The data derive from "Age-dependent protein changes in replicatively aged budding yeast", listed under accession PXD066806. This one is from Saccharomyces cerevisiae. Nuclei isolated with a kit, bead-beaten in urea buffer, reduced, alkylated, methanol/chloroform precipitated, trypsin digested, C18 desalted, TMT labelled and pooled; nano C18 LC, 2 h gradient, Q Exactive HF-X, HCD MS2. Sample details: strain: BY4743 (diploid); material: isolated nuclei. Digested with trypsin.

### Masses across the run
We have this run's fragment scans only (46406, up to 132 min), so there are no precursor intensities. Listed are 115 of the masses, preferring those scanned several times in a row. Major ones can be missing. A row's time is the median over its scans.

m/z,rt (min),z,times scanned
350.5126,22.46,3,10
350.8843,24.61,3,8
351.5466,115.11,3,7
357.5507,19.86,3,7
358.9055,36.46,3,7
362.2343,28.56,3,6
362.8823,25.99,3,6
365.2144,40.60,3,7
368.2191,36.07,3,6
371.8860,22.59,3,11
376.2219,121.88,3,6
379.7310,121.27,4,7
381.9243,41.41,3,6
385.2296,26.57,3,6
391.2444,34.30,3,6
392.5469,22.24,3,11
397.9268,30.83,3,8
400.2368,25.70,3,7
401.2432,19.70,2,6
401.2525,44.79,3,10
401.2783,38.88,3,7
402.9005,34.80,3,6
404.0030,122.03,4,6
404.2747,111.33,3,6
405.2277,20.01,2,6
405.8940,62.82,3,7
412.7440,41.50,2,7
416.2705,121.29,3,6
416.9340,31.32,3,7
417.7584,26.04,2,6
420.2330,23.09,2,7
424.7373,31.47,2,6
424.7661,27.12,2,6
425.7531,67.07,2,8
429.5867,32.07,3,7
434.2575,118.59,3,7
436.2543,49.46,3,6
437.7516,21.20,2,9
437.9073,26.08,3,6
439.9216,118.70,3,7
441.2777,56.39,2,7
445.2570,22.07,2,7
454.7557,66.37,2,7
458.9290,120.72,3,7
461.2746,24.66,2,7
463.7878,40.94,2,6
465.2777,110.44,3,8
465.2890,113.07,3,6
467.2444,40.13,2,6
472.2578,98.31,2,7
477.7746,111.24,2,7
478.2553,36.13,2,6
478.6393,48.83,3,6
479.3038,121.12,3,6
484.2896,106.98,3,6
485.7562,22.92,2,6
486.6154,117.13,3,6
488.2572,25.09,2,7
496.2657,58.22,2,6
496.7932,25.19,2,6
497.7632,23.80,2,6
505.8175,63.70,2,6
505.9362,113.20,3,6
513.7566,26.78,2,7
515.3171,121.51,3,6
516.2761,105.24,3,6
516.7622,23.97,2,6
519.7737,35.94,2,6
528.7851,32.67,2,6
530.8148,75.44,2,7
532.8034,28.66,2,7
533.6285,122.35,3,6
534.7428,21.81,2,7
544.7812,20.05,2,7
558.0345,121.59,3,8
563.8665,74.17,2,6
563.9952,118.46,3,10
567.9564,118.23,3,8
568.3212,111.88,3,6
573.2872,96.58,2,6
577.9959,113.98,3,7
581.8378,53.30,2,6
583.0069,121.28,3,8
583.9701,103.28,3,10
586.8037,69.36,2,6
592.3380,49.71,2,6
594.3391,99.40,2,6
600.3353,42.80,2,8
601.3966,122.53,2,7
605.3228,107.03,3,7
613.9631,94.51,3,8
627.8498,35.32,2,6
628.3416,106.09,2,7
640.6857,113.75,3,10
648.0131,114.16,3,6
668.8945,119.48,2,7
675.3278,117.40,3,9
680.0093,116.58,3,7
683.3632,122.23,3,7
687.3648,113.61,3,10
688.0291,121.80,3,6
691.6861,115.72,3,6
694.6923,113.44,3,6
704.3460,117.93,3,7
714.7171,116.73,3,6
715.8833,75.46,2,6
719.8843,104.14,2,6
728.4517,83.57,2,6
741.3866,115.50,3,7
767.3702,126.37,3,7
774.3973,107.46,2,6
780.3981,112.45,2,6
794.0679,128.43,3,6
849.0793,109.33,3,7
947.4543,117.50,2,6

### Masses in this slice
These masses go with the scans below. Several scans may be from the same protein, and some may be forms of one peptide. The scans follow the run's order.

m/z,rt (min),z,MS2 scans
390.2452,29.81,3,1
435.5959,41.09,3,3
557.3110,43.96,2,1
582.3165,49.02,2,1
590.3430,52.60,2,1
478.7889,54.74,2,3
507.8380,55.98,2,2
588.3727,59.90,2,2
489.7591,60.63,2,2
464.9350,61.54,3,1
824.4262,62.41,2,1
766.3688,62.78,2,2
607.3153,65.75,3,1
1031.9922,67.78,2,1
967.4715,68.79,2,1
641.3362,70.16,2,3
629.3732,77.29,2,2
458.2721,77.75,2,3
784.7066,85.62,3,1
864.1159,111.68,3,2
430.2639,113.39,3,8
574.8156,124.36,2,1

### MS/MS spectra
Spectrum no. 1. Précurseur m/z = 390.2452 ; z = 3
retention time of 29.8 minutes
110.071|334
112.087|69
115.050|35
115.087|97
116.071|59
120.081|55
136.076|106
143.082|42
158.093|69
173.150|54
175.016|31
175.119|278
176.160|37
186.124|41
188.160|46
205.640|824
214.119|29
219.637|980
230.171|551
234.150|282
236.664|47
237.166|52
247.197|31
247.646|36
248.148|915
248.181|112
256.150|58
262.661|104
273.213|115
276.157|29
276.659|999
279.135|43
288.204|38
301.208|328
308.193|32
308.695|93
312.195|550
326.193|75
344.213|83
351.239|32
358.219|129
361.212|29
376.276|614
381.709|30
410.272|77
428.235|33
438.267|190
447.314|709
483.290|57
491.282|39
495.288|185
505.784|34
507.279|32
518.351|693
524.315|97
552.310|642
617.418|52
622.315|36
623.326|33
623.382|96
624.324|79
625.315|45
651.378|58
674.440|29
Candidate: (+229.16)-AHGGVAAK(+229.16) (prob. 99%)
Explained peaks: y1 at 376.276, y2 at 447.314, y3 at 518.351, y4 at 617.418, y5 at 674.440, b1 at 301.208, b2 at 438.267, b2++ at 219.637, b3 at 495.288, b3++ at 248.148, b4 at 552.310, b4++ at 276.659, b5 at 651.378, b5++ at 326.193, a1 at 273.213, a2 at 410.272, a4 at 524.315, a5 at 623.382, int GG at 115.050, int AA-CO at 115.087, int AA at 143.082, int GGV at 214.119, immonium H at 110.071, intact tag at 230.171

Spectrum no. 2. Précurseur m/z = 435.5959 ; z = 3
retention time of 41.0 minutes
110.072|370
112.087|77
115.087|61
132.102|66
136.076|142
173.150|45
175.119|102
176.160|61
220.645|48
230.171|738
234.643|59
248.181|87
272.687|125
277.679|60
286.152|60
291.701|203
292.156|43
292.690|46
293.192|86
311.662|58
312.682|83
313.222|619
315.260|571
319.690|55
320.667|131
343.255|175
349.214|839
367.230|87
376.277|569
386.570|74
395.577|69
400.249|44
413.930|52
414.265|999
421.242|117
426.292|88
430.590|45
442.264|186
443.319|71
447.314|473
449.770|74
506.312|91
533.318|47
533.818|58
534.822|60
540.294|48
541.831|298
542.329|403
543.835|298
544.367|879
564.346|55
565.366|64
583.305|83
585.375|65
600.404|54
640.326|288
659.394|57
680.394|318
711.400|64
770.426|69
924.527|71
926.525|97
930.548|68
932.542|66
Candidate: (+229.16)-IM(+15.99)RDPAK(+229.16) (prob. 98%)
Explained peaks: y1 at 376.277, y2 at 447.314, y3 at 544.367, y3++ at 272.687, y4 at 659.394, b1 at 343.255, b2-CH4SO at 426.292, a1 at 315.260, precursor-CH4SO+++ at 414.265, immonium R-NH3 at 112.087, intact tag at 230.171

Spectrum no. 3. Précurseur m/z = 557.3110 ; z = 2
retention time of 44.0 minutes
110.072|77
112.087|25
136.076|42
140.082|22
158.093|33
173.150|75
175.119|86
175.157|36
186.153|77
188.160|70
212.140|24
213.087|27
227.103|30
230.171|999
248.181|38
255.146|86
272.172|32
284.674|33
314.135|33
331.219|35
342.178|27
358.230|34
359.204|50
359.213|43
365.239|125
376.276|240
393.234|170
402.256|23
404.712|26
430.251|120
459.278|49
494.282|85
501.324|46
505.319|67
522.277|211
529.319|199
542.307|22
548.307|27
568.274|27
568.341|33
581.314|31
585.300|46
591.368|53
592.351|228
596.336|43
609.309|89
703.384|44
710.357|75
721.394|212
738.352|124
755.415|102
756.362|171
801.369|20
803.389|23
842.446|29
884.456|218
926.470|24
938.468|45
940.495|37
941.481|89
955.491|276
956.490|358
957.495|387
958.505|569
Candidate: (+229.16)-EAVPESPR (prob. 90%)
Explained peaks: y1 at 175.119, y2 at 272.172, y3 at 359.204, y5 at 585.300, b1 at 359.213, b2 at 430.251, b3 at 529.319, b5 at 755.415, b6 at 842.446, y1-NH3 at 158.093, y2-NH3 at 255.146, y3-NH3 at 342.178, y5-NH3 at 568.274, a1 at 331.219, a2 at 402.256, a3 at 501.324, precursor-H2O++ at 548.307, immonium R-NH3 at 112.087, intact tag at 230.171

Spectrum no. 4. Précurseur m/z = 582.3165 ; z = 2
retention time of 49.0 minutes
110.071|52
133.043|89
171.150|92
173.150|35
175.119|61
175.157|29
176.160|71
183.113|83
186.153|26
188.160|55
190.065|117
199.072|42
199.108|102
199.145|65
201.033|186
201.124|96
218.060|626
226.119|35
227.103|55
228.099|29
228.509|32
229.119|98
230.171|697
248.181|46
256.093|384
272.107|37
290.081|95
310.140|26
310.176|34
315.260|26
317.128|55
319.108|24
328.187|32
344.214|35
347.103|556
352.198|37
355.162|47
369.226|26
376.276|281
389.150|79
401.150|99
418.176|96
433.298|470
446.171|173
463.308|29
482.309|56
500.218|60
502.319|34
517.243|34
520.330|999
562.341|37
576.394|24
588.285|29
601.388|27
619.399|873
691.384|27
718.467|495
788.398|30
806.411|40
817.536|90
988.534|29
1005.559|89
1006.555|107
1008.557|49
Candidate: GC(+57.02)EVVVSGK(+229.16) (prob. 99%)
Explained peaks: y1 at 376.276, y2 at 433.298, y3 at 520.330, y4 at 619.399, y5 at 718.467, y6 at 817.536, b2 at 218.060, b3 at 347.103, b4 at 446.171, y3-H2O at 502.319, y4-H2O at 601.388, a2 at 190.065, a3 at 319.108, a4 at 418.176, int VV-CO at 171.150, int VV at 199.145, int EV-CO at 201.124, int EV at 229.119, int C(+57.02)E at 290.081, int EVV-H2O at 310.176, int EVV at 328.187, int C(+57.02)EV at 389.150, immonium C(cam) at 133.043, intact tag at 230.171

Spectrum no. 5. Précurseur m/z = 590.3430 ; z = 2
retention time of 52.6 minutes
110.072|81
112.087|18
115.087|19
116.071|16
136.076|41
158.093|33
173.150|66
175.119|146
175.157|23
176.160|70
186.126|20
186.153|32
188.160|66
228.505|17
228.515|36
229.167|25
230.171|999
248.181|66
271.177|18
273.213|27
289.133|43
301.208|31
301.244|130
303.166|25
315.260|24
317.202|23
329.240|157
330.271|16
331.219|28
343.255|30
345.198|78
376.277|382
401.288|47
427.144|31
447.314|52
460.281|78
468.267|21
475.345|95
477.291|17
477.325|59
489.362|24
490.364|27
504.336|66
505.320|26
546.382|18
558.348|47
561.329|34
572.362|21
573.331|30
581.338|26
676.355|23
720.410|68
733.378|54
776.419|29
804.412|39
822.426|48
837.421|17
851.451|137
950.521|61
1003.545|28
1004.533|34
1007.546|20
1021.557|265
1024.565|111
Candidate: (+229.16)-VMESGAK(+229.16) (prob. 95%)
Explained peaks: y1 at 376.277, y2 at 447.314, y3 at 504.336, y5 at 720.410, y6 at 851.451, b1 at 329.240, b2 at 460.281, b4 at 676.355, b5 at 733.378, b6 at 804.412, a1 at 301.244, a3 at 561.329, a6 at 776.419, precursor-H2O++ at 581.338, intact tag at 230.171

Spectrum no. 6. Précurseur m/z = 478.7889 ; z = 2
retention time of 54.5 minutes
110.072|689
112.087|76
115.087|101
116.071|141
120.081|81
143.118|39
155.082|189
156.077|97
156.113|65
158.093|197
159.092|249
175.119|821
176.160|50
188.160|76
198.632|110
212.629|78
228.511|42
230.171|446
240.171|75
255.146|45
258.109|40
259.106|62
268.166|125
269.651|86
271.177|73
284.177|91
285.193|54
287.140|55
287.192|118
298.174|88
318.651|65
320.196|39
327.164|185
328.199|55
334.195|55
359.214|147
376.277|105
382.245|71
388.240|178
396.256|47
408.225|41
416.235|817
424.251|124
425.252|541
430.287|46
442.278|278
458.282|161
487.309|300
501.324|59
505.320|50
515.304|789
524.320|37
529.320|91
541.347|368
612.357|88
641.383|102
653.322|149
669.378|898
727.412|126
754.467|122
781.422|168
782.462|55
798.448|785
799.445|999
Candidate: (+229.16)-GEVPGIR (prob. 98%)
Explained peaks: y1 at 175.119, y4 at 442.278, y5 at 541.347, y5++ at 271.177, b1 at 287.192, b2 at 416.235, b3 at 515.304, b4 at 612.357, b5 at 669.378, b6 at 782.462, y1-NH3 at 158.093, y3-NH3 at 328.199, y4-NH3 at 425.252, y5-NH3 at 524.320, a2 at 388.240, a3 at 487.309, a5 at 641.383, a6 at 754.467, int PG at 155.082, int PGI at 268.166, immonium R-NH3 at 112.087, intact tag at 230.171

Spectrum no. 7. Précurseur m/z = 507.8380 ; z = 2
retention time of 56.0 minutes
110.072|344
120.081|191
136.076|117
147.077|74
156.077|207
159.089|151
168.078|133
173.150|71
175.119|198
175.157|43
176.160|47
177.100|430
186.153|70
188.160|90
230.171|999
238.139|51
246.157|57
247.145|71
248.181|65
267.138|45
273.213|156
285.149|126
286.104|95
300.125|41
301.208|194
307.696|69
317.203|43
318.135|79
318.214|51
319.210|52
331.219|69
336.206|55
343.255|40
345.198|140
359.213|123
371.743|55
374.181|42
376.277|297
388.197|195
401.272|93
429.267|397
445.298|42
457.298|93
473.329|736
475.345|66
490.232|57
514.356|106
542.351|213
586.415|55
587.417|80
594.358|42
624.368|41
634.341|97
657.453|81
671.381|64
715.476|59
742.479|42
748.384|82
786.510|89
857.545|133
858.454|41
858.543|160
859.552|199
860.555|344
Candidate: unknown

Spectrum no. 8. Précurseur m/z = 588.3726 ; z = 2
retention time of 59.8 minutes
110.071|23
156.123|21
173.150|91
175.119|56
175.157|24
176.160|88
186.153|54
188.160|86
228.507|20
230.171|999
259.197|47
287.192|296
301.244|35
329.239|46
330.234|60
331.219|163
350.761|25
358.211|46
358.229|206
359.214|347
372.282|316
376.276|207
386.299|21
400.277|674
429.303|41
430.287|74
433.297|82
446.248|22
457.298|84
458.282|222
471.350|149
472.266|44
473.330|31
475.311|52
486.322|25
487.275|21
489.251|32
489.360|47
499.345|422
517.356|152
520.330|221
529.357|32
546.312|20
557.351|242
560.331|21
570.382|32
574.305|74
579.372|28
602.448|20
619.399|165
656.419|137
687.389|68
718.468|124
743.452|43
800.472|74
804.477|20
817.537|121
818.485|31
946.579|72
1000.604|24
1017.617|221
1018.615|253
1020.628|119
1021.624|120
Compared with scan 4, the neutral mass is about 12.11 Da heavier. Recurring here: that scan's y1, y2, y3, y4, y5 and y6. Shifted by that mass: that scan's b3 to 359.214 (b1 here), b4 to 458.282 (b2 here).
Candidate: (+229.16)-EVVVSGK(+229.16) (prob. 99%)
Explained peaks: y1 at 376.276, y2 at 433.297, y3 at 520.330, y4 at 619.399, y5 at 718.468, y6 at 817.537, b1 at 359.214, b2 at 458.282, b3 at 557.351, b4 at 656.419, b5 at 743.452, b6 at 800.472, a1 at 331.219, a2 at 430.287, a3 at 529.357, precursor-H2O++ at 579.372, intact tag at 230.171

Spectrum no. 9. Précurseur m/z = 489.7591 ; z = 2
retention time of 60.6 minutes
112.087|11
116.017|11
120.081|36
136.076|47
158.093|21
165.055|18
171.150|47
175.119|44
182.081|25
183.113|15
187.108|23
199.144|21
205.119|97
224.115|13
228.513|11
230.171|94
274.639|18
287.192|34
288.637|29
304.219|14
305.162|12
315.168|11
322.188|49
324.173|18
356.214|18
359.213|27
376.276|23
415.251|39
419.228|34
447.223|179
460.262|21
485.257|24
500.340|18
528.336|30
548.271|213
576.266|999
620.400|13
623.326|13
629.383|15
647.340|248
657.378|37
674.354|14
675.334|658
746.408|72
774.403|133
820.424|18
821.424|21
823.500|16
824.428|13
Candidate: (+229.16)-GC(+57.02)EVVVS (prob. 90%)
Explained peaks: y2 at 205.119, b1 at 287.192, b2 at 447.223, b3 at 576.266, b4 at 675.334, b5 at 774.403, y2-H2O at 187.108, a2 at 419.228, a3 at 548.271, a4 at 647.340, a5 at 746.408, int VV-CO at 171.150, int VV at 199.144, intact tag at 230.171

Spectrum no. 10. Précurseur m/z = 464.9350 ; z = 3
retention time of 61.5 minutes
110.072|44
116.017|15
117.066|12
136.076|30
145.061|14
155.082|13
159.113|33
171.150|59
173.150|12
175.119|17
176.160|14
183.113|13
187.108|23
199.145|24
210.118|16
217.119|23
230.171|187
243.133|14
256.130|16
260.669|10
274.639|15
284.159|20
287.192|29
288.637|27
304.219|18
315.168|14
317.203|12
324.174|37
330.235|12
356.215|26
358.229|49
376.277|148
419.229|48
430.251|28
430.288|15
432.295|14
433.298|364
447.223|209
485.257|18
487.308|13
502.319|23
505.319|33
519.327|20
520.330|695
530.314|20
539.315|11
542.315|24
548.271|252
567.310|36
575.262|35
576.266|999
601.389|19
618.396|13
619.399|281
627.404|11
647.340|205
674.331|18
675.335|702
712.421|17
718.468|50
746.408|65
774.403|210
Relative to scan 4, the neutral mass is about 229.16 Da heavier. Recurring here: scan 4's y1, y2, y3, y4 and y5. Shifted by that mass: that scan's b2 to 447.223, b3 to 576.266, b4 to 675.335.
Candidate: (+229.16)-GC(+57.02)EVVVSGK(+229.16) (prob. 99%)
Explained peaks: y1 at 376.277, y2 at 433.298, y3 at 520.330, y3++ at 260.669, y4 at 619.399, y5 at 718.468, b1 at 287.192, b2 at 447.223, b3 at 576.266, b4 at 675.335, b5 at 774.403, y3-H2O at 502.319, y4-H2O at 601.389, a2 at 419.229, a3 at 548.271, a4 at 647.340, a5 at 746.408, int SG-CO at 117.066, int SG at 145.061, int VS-CO at 159.113, int VV-CO at 171.150, int VS at 187.108, int VV at 199.145, intact tag at 230.171

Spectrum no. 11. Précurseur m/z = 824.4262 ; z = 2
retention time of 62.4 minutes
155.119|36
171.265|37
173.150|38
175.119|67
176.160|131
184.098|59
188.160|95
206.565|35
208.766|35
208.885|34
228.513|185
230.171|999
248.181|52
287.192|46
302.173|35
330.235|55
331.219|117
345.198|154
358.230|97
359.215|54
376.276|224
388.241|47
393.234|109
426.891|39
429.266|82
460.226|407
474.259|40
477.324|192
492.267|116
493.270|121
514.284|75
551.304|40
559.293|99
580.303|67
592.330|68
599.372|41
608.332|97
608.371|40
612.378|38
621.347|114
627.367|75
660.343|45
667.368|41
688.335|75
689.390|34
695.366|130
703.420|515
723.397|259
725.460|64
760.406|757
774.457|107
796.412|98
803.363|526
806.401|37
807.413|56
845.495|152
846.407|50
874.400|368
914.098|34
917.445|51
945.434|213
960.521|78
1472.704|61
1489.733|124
Candidate: (+229.16)-DDVEDAAPETK(+229.16) (prob. 99%)
Explained peaks: y1 at 376.276, y2 at 477.324, y4 at 703.420, y5 at 774.457, y6 at 845.495, y7 at 960.521, b1 at 345.198, b2 at 460.226, b3 at 559.293, b4 at 688.335, b5 at 803.363, b6 at 874.400, b7 at 945.434, a4 at 660.343, a6 at 846.407, a7 at 917.445, intact tag at 230.171

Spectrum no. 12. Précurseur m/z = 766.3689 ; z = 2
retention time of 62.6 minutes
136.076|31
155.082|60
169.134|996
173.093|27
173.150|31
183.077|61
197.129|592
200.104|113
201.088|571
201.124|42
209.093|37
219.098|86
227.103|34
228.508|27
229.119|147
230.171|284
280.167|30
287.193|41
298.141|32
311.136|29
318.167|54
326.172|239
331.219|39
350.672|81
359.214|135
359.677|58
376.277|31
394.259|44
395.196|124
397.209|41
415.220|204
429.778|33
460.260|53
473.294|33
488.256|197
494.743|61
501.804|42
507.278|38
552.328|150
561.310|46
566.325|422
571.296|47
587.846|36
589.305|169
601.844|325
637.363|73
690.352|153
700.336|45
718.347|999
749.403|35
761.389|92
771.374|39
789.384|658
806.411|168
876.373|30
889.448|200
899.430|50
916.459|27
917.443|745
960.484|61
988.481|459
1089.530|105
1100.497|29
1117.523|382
Candidate: (+229.16)-EETEAQAEPVEA (prob. 99%)
Explained peaks: y2 at 219.098, y3 at 318.167, y4 at 415.220, b1 at 359.214, b2 at 488.256, b3 at 589.305, b4 at 718.347, b5 at 789.384, b6 at 917.443, b7 at 988.481, b8 at 1117.523, y2-H2O at 201.088, y4-H2O at 397.209, b3-H2O at 571.296, b4-H2O at 700.336, b5-H2O at 771.374, b6-H2O at 899.430, b8-NH3 at 1100.497, a1 at 331.219, a2 at 460.260, a3 at 561.310, a4 at 690.352, a5 at 761.389, a6 at 889.448, a7 at 960.484, a8 at 1089.530, int PV-CO at 169.134, int PV at 197.129, int AQ at 200.104, int VE-CO at 201.124, int EP-H2O at 209.093, int EP at 227.103, int VE at 229.119, int AEP at 298.141, int EPV at 326.172, intact tag at 230.171

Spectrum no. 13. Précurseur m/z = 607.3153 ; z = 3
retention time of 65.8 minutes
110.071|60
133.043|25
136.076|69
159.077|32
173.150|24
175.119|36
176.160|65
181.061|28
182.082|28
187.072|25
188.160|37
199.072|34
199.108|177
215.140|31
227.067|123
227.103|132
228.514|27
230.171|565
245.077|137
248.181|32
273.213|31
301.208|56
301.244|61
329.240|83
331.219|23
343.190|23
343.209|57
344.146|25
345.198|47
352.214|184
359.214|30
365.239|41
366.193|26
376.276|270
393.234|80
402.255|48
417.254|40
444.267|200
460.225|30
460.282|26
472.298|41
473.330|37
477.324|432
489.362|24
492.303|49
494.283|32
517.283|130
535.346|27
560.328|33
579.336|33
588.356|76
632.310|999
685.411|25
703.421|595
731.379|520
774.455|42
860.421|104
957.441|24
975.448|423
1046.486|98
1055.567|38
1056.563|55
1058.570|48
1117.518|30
Against scan 11, the neutral mass is about 172.09 Da heavier. Recurring here: scan 11's y1, y2, y4 and y5. Shifted by that mass: scan 11's b1 to 517.283 (b3 here), b2 to 632.310 (b4 here), b3 to 731.379 (b5 here), b4 to 860.421 (b6 here), b5 to 975.448 (b7 here).
Candidate: (+229.16)-ATDDVEDAAPETK(+229.16) (prob. 99%)
Explained peaks: y1 at 376.276, y2 at 477.324, y4 at 703.421, y4++ at 352.214, y5 at 774.455, b1 at 301.208, b2 at 402.255, b3 at 517.283, b4 at 632.310, b5 at 731.379, b6 at 860.421, b7 at 975.448, b8 at 1046.486, b9 at 1117.518, y3-H2O at 588.356, y4-H2O at 685.411, y4-H2O++ at 343.209, b7-H2O at 957.441, a1 at 273.213, int DA-CO at 159.077, int DA at 187.072, int PE-CO at 199.108, int ED-H2O at 227.067, int PE at 227.103, int ED at 245.077, int DVE at 344.146, intact tag at 230.171

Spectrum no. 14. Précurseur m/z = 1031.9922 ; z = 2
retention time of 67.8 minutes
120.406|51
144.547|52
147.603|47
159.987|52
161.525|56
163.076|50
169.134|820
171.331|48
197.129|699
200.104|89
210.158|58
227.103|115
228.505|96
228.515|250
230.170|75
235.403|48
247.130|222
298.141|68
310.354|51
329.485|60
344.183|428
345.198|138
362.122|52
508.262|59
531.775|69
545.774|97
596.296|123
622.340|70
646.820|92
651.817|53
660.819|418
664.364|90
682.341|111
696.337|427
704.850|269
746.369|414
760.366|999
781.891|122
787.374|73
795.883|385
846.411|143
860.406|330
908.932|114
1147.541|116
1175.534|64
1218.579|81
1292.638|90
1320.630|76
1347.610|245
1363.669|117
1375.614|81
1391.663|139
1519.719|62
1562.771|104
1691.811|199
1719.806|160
Candidate: (+229.16)-DYRPAEETEAQAEPVE (prob. 99%)
Explained peaks: y2 at 247.130, y3 at 344.183, b1 at 345.198, b2 at 508.262, b3 at 664.364, b8++ at 596.296, b9 at 1320.630, b9++ at 660.819, b10 at 1391.663, b10++ at 696.337, b11 at 1519.719, b11++ at 760.366, b12++ at 795.883, b13 at 1719.806, b13++ at 860.406, b14++ at 908.932, b9-H2O++ at 651.817, b12-NH3++ at 787.374, a9 at 1292.638, a10 at 1363.669, a13 at 1691.811, int PV-CO at 169.134, int PV at 197.129, int AQ at 200.104, int EP at 227.103, int PAE at 298.141, intact tag at 230.170

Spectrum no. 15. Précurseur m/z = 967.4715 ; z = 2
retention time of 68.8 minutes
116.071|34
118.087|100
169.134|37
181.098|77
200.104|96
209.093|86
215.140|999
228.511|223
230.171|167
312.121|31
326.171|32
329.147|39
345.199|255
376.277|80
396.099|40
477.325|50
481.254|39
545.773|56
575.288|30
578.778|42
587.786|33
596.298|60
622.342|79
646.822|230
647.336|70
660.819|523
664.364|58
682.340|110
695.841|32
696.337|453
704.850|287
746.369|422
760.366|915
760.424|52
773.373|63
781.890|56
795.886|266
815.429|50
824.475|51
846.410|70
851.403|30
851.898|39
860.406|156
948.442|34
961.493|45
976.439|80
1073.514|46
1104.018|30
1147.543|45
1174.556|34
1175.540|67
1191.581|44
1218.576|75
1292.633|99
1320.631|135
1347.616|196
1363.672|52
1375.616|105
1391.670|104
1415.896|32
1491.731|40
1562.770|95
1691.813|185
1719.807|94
Relative to scan 14, this peptide measures about 129.04 Da lighter. The peaks in common include that scan's b9, b9++, b10, b10++, b11++, b12++, b13 and b13++. Shifted by that mass: that scan's y2 to 118.087 (y1 here), y3 to 215.140 (y2 here).
Candidate: (+229.16)-DYRPAEETEAQAEPV (prob. 99%)
Explained peaks: y1 at 118.087, y2 at 215.140, b1 at 345.199, b3 at 664.364, b6 at 961.493, b7++ at 545.773, b8 at 1191.581, b8++ at 596.298, b9 at 1320.631, b9++ at 660.819, b10 at 1391.670, b10++ at 696.337, b11++ at 760.366, b12++ at 795.886, b13 at 1719.807, b13++ at 860.406, y3-H2O at 326.171, b3-NH3 at 647.336, b5-NH3 at 815.429, b7-NH3 at 1073.514, b8-NH3 at 1174.556, b8-NH3++ at 587.786, b13-H2O++ at 851.403, b13-NH3++ at 851.898, a9 at 1292.633, a10 at 1363.672, a13 at 1691.813, int AQ at 200.104, int EAQ at 329.147, intact tag at 230.171

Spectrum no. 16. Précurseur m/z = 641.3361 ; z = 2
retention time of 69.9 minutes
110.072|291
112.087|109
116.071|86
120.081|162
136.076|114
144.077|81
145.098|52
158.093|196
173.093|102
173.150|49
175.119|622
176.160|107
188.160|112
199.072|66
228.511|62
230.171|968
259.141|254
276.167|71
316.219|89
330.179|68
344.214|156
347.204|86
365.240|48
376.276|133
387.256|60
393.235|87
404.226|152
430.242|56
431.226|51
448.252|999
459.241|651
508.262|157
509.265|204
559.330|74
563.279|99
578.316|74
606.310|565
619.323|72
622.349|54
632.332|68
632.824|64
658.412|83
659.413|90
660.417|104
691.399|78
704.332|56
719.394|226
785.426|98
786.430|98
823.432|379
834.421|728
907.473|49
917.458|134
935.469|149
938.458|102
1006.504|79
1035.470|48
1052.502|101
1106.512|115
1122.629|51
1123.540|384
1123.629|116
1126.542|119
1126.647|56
Candidate: (+229.16)-NDFIDTATR (prob. 99%)
Explained peaks: y1 at 175.119, y2 at 276.167, y3 at 347.204, y4 at 448.252, y5 at 563.279, y7 at 823.432, y8 at 938.458, b1 at 344.214, b2 at 459.241, b3 at 606.310, b4 at 719.394, b5 at 834.421, b6 at 935.469, b7 at 1006.504, y1-NH3 at 158.093, y2-NH3 at 259.141, y3-NH3 at 330.179, y4-H2O at 430.242, y4-NH3 at 431.226, b6-H2O at 917.458, a1 at 316.219, a3 at 578.316, a4 at 691.399, a6 at 907.473, precursor-H2O++ at 632.332, precursor-NH3++ at 632.824, int TA-CO at 145.098, int TA at 173.093, immonium R-NH3 at 112.087, immonium F at 120.081, intact tag at 230.171

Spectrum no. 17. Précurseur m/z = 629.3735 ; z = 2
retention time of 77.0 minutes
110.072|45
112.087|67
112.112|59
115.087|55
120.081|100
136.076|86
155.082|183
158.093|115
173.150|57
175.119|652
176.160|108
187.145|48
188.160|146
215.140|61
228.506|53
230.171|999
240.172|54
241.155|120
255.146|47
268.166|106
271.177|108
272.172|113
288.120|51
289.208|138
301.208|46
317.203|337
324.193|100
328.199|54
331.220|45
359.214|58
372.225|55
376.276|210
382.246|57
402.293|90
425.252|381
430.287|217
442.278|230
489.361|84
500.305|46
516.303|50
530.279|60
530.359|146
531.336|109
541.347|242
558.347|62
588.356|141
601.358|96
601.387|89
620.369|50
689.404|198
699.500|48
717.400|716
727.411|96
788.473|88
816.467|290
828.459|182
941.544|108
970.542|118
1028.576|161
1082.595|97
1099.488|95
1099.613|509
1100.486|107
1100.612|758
Compared with scan 6, this peptide measures about 301.17 Da heavier. Shared peaks include that scan's y1, y4, y5 and y5++. Moved by the same mass: scan 6's b1 to 588.356 (b4 here), b2 to 717.400 (b5 here), b3 to 816.467 (b6 here), b5 to 970.542 (b8 here).
Candidate: (+229.16)-SITGEVPGIR (prob. 99%)
Explained peaks: y1 at 175.119, y4 at 442.278, y5 at 541.347, y5++ at 271.177, y7 at 727.411, y8 at 828.459, y9 at 941.544, b1 at 317.203, b2 at 430.287, b3 at 531.336, b4 at 588.356, b5 at 717.400, b6 at 816.467, b8 at 970.542, y1-NH3 at 158.093, y3-NH3 at 328.199, y4-NH3 at 425.252, a1 at 289.208, a2 at 402.293, a5 at 689.404, a6 at 788.473, precursor-H2O++ at 620.369, int PG at 155.082, int IT-CO at 187.145, int IT at 215.140, int PGI at 268.166, int TGE at 288.120, immonium R-NH3 at 112.087, intact tag at 230.171

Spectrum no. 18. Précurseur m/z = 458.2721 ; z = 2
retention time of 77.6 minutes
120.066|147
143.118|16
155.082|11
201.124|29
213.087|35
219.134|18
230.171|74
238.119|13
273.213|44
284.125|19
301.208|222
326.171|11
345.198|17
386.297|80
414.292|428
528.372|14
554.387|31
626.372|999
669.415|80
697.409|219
Candidate: (+229.16)-ALPDAVT (prob. 98%)
Explained peaks: y1 at 120.066, y2 at 219.134, b1 at 301.208, b2 at 414.292, b4 at 626.372, b5 at 697.409, y2-H2O at 201.124, a1 at 273.213, a2 at 386.297, a5 at 669.415, int PD at 213.087, int PDA at 284.125, int LPD at 326.171, intact tag at 230.171

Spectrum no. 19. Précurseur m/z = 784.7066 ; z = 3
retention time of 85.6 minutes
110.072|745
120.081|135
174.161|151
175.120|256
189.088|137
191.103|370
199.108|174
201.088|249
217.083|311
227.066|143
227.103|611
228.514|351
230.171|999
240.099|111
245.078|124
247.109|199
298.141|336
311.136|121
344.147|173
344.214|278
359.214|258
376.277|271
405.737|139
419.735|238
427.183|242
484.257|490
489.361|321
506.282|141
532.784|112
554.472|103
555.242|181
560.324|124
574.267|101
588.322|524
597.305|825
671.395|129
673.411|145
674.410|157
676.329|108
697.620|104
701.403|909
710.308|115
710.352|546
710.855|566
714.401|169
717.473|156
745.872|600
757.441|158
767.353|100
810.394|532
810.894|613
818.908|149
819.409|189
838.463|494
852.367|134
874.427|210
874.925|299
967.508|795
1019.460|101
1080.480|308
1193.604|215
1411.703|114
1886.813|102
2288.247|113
Candidate: (+229.16)-GETAIHEPEPEAEQAVEDTA (prob. 99%)
Explained peaks: y2 at 191.103, b4 at 588.322, b5 at 701.403, b6 at 838.463, b6++ at 419.735, b7 at 967.508, b7++ at 484.257, b8++ at 532.784, b9 at 1193.604, b9++ at 597.305, b11++ at 710.352, b12++ at 745.872, b13++ at 810.394, b14++ at 874.427, a4 at 560.324, a5 at 673.411, int DT-CO at 189.088, int EP-CO at 199.108, int EA at 201.088, int DT at 217.083, int ED-H2O at 227.066, int EP at 227.103, int ED at 245.078, int PEA at 298.141, int VED at 344.147, int EPEA at 427.183, int PEAEQ at 555.242, immonium H at 110.072, intact tag at 230.171, b11++ 13C at 710.855, b13++ 13C at 810.894, b14++ 13C at 874.925

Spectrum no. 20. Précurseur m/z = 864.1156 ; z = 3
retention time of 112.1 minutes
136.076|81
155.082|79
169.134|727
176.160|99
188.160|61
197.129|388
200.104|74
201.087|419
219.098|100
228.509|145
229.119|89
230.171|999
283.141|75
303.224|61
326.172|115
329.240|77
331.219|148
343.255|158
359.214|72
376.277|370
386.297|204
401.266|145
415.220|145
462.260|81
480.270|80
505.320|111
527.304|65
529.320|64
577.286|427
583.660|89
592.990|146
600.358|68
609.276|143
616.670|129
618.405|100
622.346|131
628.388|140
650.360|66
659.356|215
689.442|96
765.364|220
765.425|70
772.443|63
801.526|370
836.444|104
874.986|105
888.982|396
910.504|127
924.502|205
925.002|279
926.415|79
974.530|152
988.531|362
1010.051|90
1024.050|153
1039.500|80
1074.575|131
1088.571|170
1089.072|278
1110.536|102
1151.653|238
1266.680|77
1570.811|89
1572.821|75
Candidate: (+229.16)-VK(+229.16)DYRPAEETEAQAEPVEA (prob. 90%)
Explained peaks: y2 at 219.098, y4 at 415.220, b1 at 329.240, b3 at 801.526, b3++ at 401.266, b11++ at 888.982, b12++ at 924.502, b13++ at 988.531, b14++ at 1024.050, b15++ at 1088.571, y2-H2O at 201.087, y9-NH3 at 926.415, b9-NH3++ at 765.425, int EPV at 326.172, immonium Y at 136.076, intact tag at 230.171, b12++ 13C at 925.002, b15++ 13C at 1089.072

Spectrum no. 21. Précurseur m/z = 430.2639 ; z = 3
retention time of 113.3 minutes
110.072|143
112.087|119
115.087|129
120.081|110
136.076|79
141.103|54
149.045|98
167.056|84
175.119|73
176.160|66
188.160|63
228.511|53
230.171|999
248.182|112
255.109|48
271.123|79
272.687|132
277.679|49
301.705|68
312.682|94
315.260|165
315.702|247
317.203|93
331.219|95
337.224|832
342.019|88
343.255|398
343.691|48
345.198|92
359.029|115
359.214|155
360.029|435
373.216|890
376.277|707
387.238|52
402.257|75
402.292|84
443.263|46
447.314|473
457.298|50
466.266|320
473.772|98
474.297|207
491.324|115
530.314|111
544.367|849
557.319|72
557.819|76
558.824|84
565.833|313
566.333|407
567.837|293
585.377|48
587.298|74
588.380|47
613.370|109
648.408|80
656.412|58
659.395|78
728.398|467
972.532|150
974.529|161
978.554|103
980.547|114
Compared with scan 2, this peptide measures about 16.00 Da lighter. Shared peaks include scan 2's b1, y1, y2, y3, y3++ and y4.
Candidate: (+229.16)-IMRDPAK(+229.16) (prob. 99%)
Explained peaks: y1 at 376.277, y2 at 447.314, y3 at 544.367, y3++ at 272.687, y4 at 659.395, y6++ at 473.772, b1 at 343.255, b2 at 474.297, b3++ at 315.702, b4++ at 373.216, b3-NH3 at 613.370, b4-NH3 at 728.398, a1 at 315.260, immonium R-NH3 at 112.087, intact tag at 230.171

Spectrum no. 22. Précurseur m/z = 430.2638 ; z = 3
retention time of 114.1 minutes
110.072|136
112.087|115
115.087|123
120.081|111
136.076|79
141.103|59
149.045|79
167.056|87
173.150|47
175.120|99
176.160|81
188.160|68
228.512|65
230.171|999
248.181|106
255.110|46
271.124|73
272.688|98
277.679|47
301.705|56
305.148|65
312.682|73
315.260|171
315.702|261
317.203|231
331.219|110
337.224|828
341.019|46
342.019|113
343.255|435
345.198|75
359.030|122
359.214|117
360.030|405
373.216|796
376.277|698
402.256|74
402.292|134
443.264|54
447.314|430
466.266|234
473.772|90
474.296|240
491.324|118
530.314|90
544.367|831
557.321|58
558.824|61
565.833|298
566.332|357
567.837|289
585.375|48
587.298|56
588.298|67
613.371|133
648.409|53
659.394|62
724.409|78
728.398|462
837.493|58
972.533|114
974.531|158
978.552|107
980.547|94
The same precursor as scan 21. Recurring here: scan 21's b3++, b4++, y1, y2, y3, y3++, y4 and y6++.
Candidate: (+229.16)-IMRDPAK(+229.16) (prob. 99%)
Explained peaks: y1 at 376.277, y2 at 447.314, y3 at 544.367, y3++ at 272.688, y4 at 659.394, y6++ at 473.772, b1 at 343.255, b2 at 474.296, b3++ at 315.702, b4++ at 373.216, b3-NH3 at 613.371, b4-NH3 at 728.398, a1 at 315.260, immonium R-NH3 at 112.087, intact tag at 230.171

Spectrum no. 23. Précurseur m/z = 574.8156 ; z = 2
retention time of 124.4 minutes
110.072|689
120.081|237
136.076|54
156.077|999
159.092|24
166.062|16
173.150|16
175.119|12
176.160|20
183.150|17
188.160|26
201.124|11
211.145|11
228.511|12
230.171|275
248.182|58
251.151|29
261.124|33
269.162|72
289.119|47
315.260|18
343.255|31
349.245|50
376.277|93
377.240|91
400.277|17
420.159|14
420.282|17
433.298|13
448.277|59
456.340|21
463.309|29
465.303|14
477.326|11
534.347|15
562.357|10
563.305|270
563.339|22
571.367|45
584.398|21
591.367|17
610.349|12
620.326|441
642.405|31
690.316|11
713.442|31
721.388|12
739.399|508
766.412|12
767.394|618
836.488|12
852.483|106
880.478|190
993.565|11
Candidate: (+229.16)-FADGFLIH (prob. 99%)
Explained peaks: y1 at 156.077, y2 at 269.162, b1 at 377.240, b2 at 448.277, b3 at 563.305, b4 at 620.326, b5 at 767.394, b6 at 880.478, b7 at 993.565, y2-H2O at 251.151, a1 at 349.245, a2 at 420.282, a5 at 739.399, a6 at 852.483, immonium H at 110.072, immonium F at 120.081, intact tag at 230.171

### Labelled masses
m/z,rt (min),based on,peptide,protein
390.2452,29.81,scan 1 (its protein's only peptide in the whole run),(+229.16)-AHGGVAAK(+229.16),ELO2 (rests on one peptide)
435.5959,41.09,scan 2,(+229.16)-IM(+15.99)RDPAK(+229.16),RPS3
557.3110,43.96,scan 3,(+229.16)-EAVPESPR,HSP30
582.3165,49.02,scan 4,GC(+57.02)EVVVSGK(+229.16),RPS3
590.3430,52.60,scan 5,(+229.16)-VMESGAK(+229.16),RPS3
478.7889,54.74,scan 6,(+229.16)-GEVPGIR,HSP30
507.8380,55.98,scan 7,unknown,-
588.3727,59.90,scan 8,(+229.16)-EVVVSGK(+229.16),RPS3
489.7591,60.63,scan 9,(+229.16)-GC(+57.02)EVVVS,RPS3
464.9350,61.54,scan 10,(+229.16)-GC(+57.02)EVVVSGK(+229.16),RPS3
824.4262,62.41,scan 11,(+229.16)-DDVEDAAPETK(+229.16),HSP30
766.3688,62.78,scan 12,(+229.16)-EETEAQAEPVEA,RPS3
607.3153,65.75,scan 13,(+229.16)-ATDDVEDAAPETK(+229.16),HSP30
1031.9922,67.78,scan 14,(+229.16)-DYRPAEETEAQAEPVE,RPS3
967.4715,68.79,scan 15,(+229.16)-DYRPAEETEAQAEPV,RPS3
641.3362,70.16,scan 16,(+229.16)-NDFIDTATR,RPS3
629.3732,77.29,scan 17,(+229.16)-SITGEVPGIR,HSP30
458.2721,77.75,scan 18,(+229.16)-ALPDAVT,RPS3
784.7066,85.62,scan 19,(+229.16)-GETAIHEPEPEAEQAVEDTA,HSP30
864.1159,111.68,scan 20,(+229.16)-VK(+229.16)DYRPAEETEAQAEPVEA,RPS3
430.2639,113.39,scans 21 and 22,(+229.16)-IMRDPAK(+229.16),RPS3
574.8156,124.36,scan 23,(+229.16)-FADGFLIH,RPS3

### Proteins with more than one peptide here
- Scans 2, 4, 5, 8, 9, 10, 12, 14, 15, 16, 18, 20, 21, 22 and 23: 12 peptides of Small ribosomal subunit protein uS3 (RPS3, P05750). These scans cover residues 126-141, 152-159, 165-173, 188-194, 201-207 and 222-240 of its 240 residues.
- Scans 3, 6, 11, 13, 17 and 19: 6 peptides of 30 kDa heat shock protein (HSP30, P25619). These scans cover residues 106-115, 290-310 and 313-332 of its 332 residues.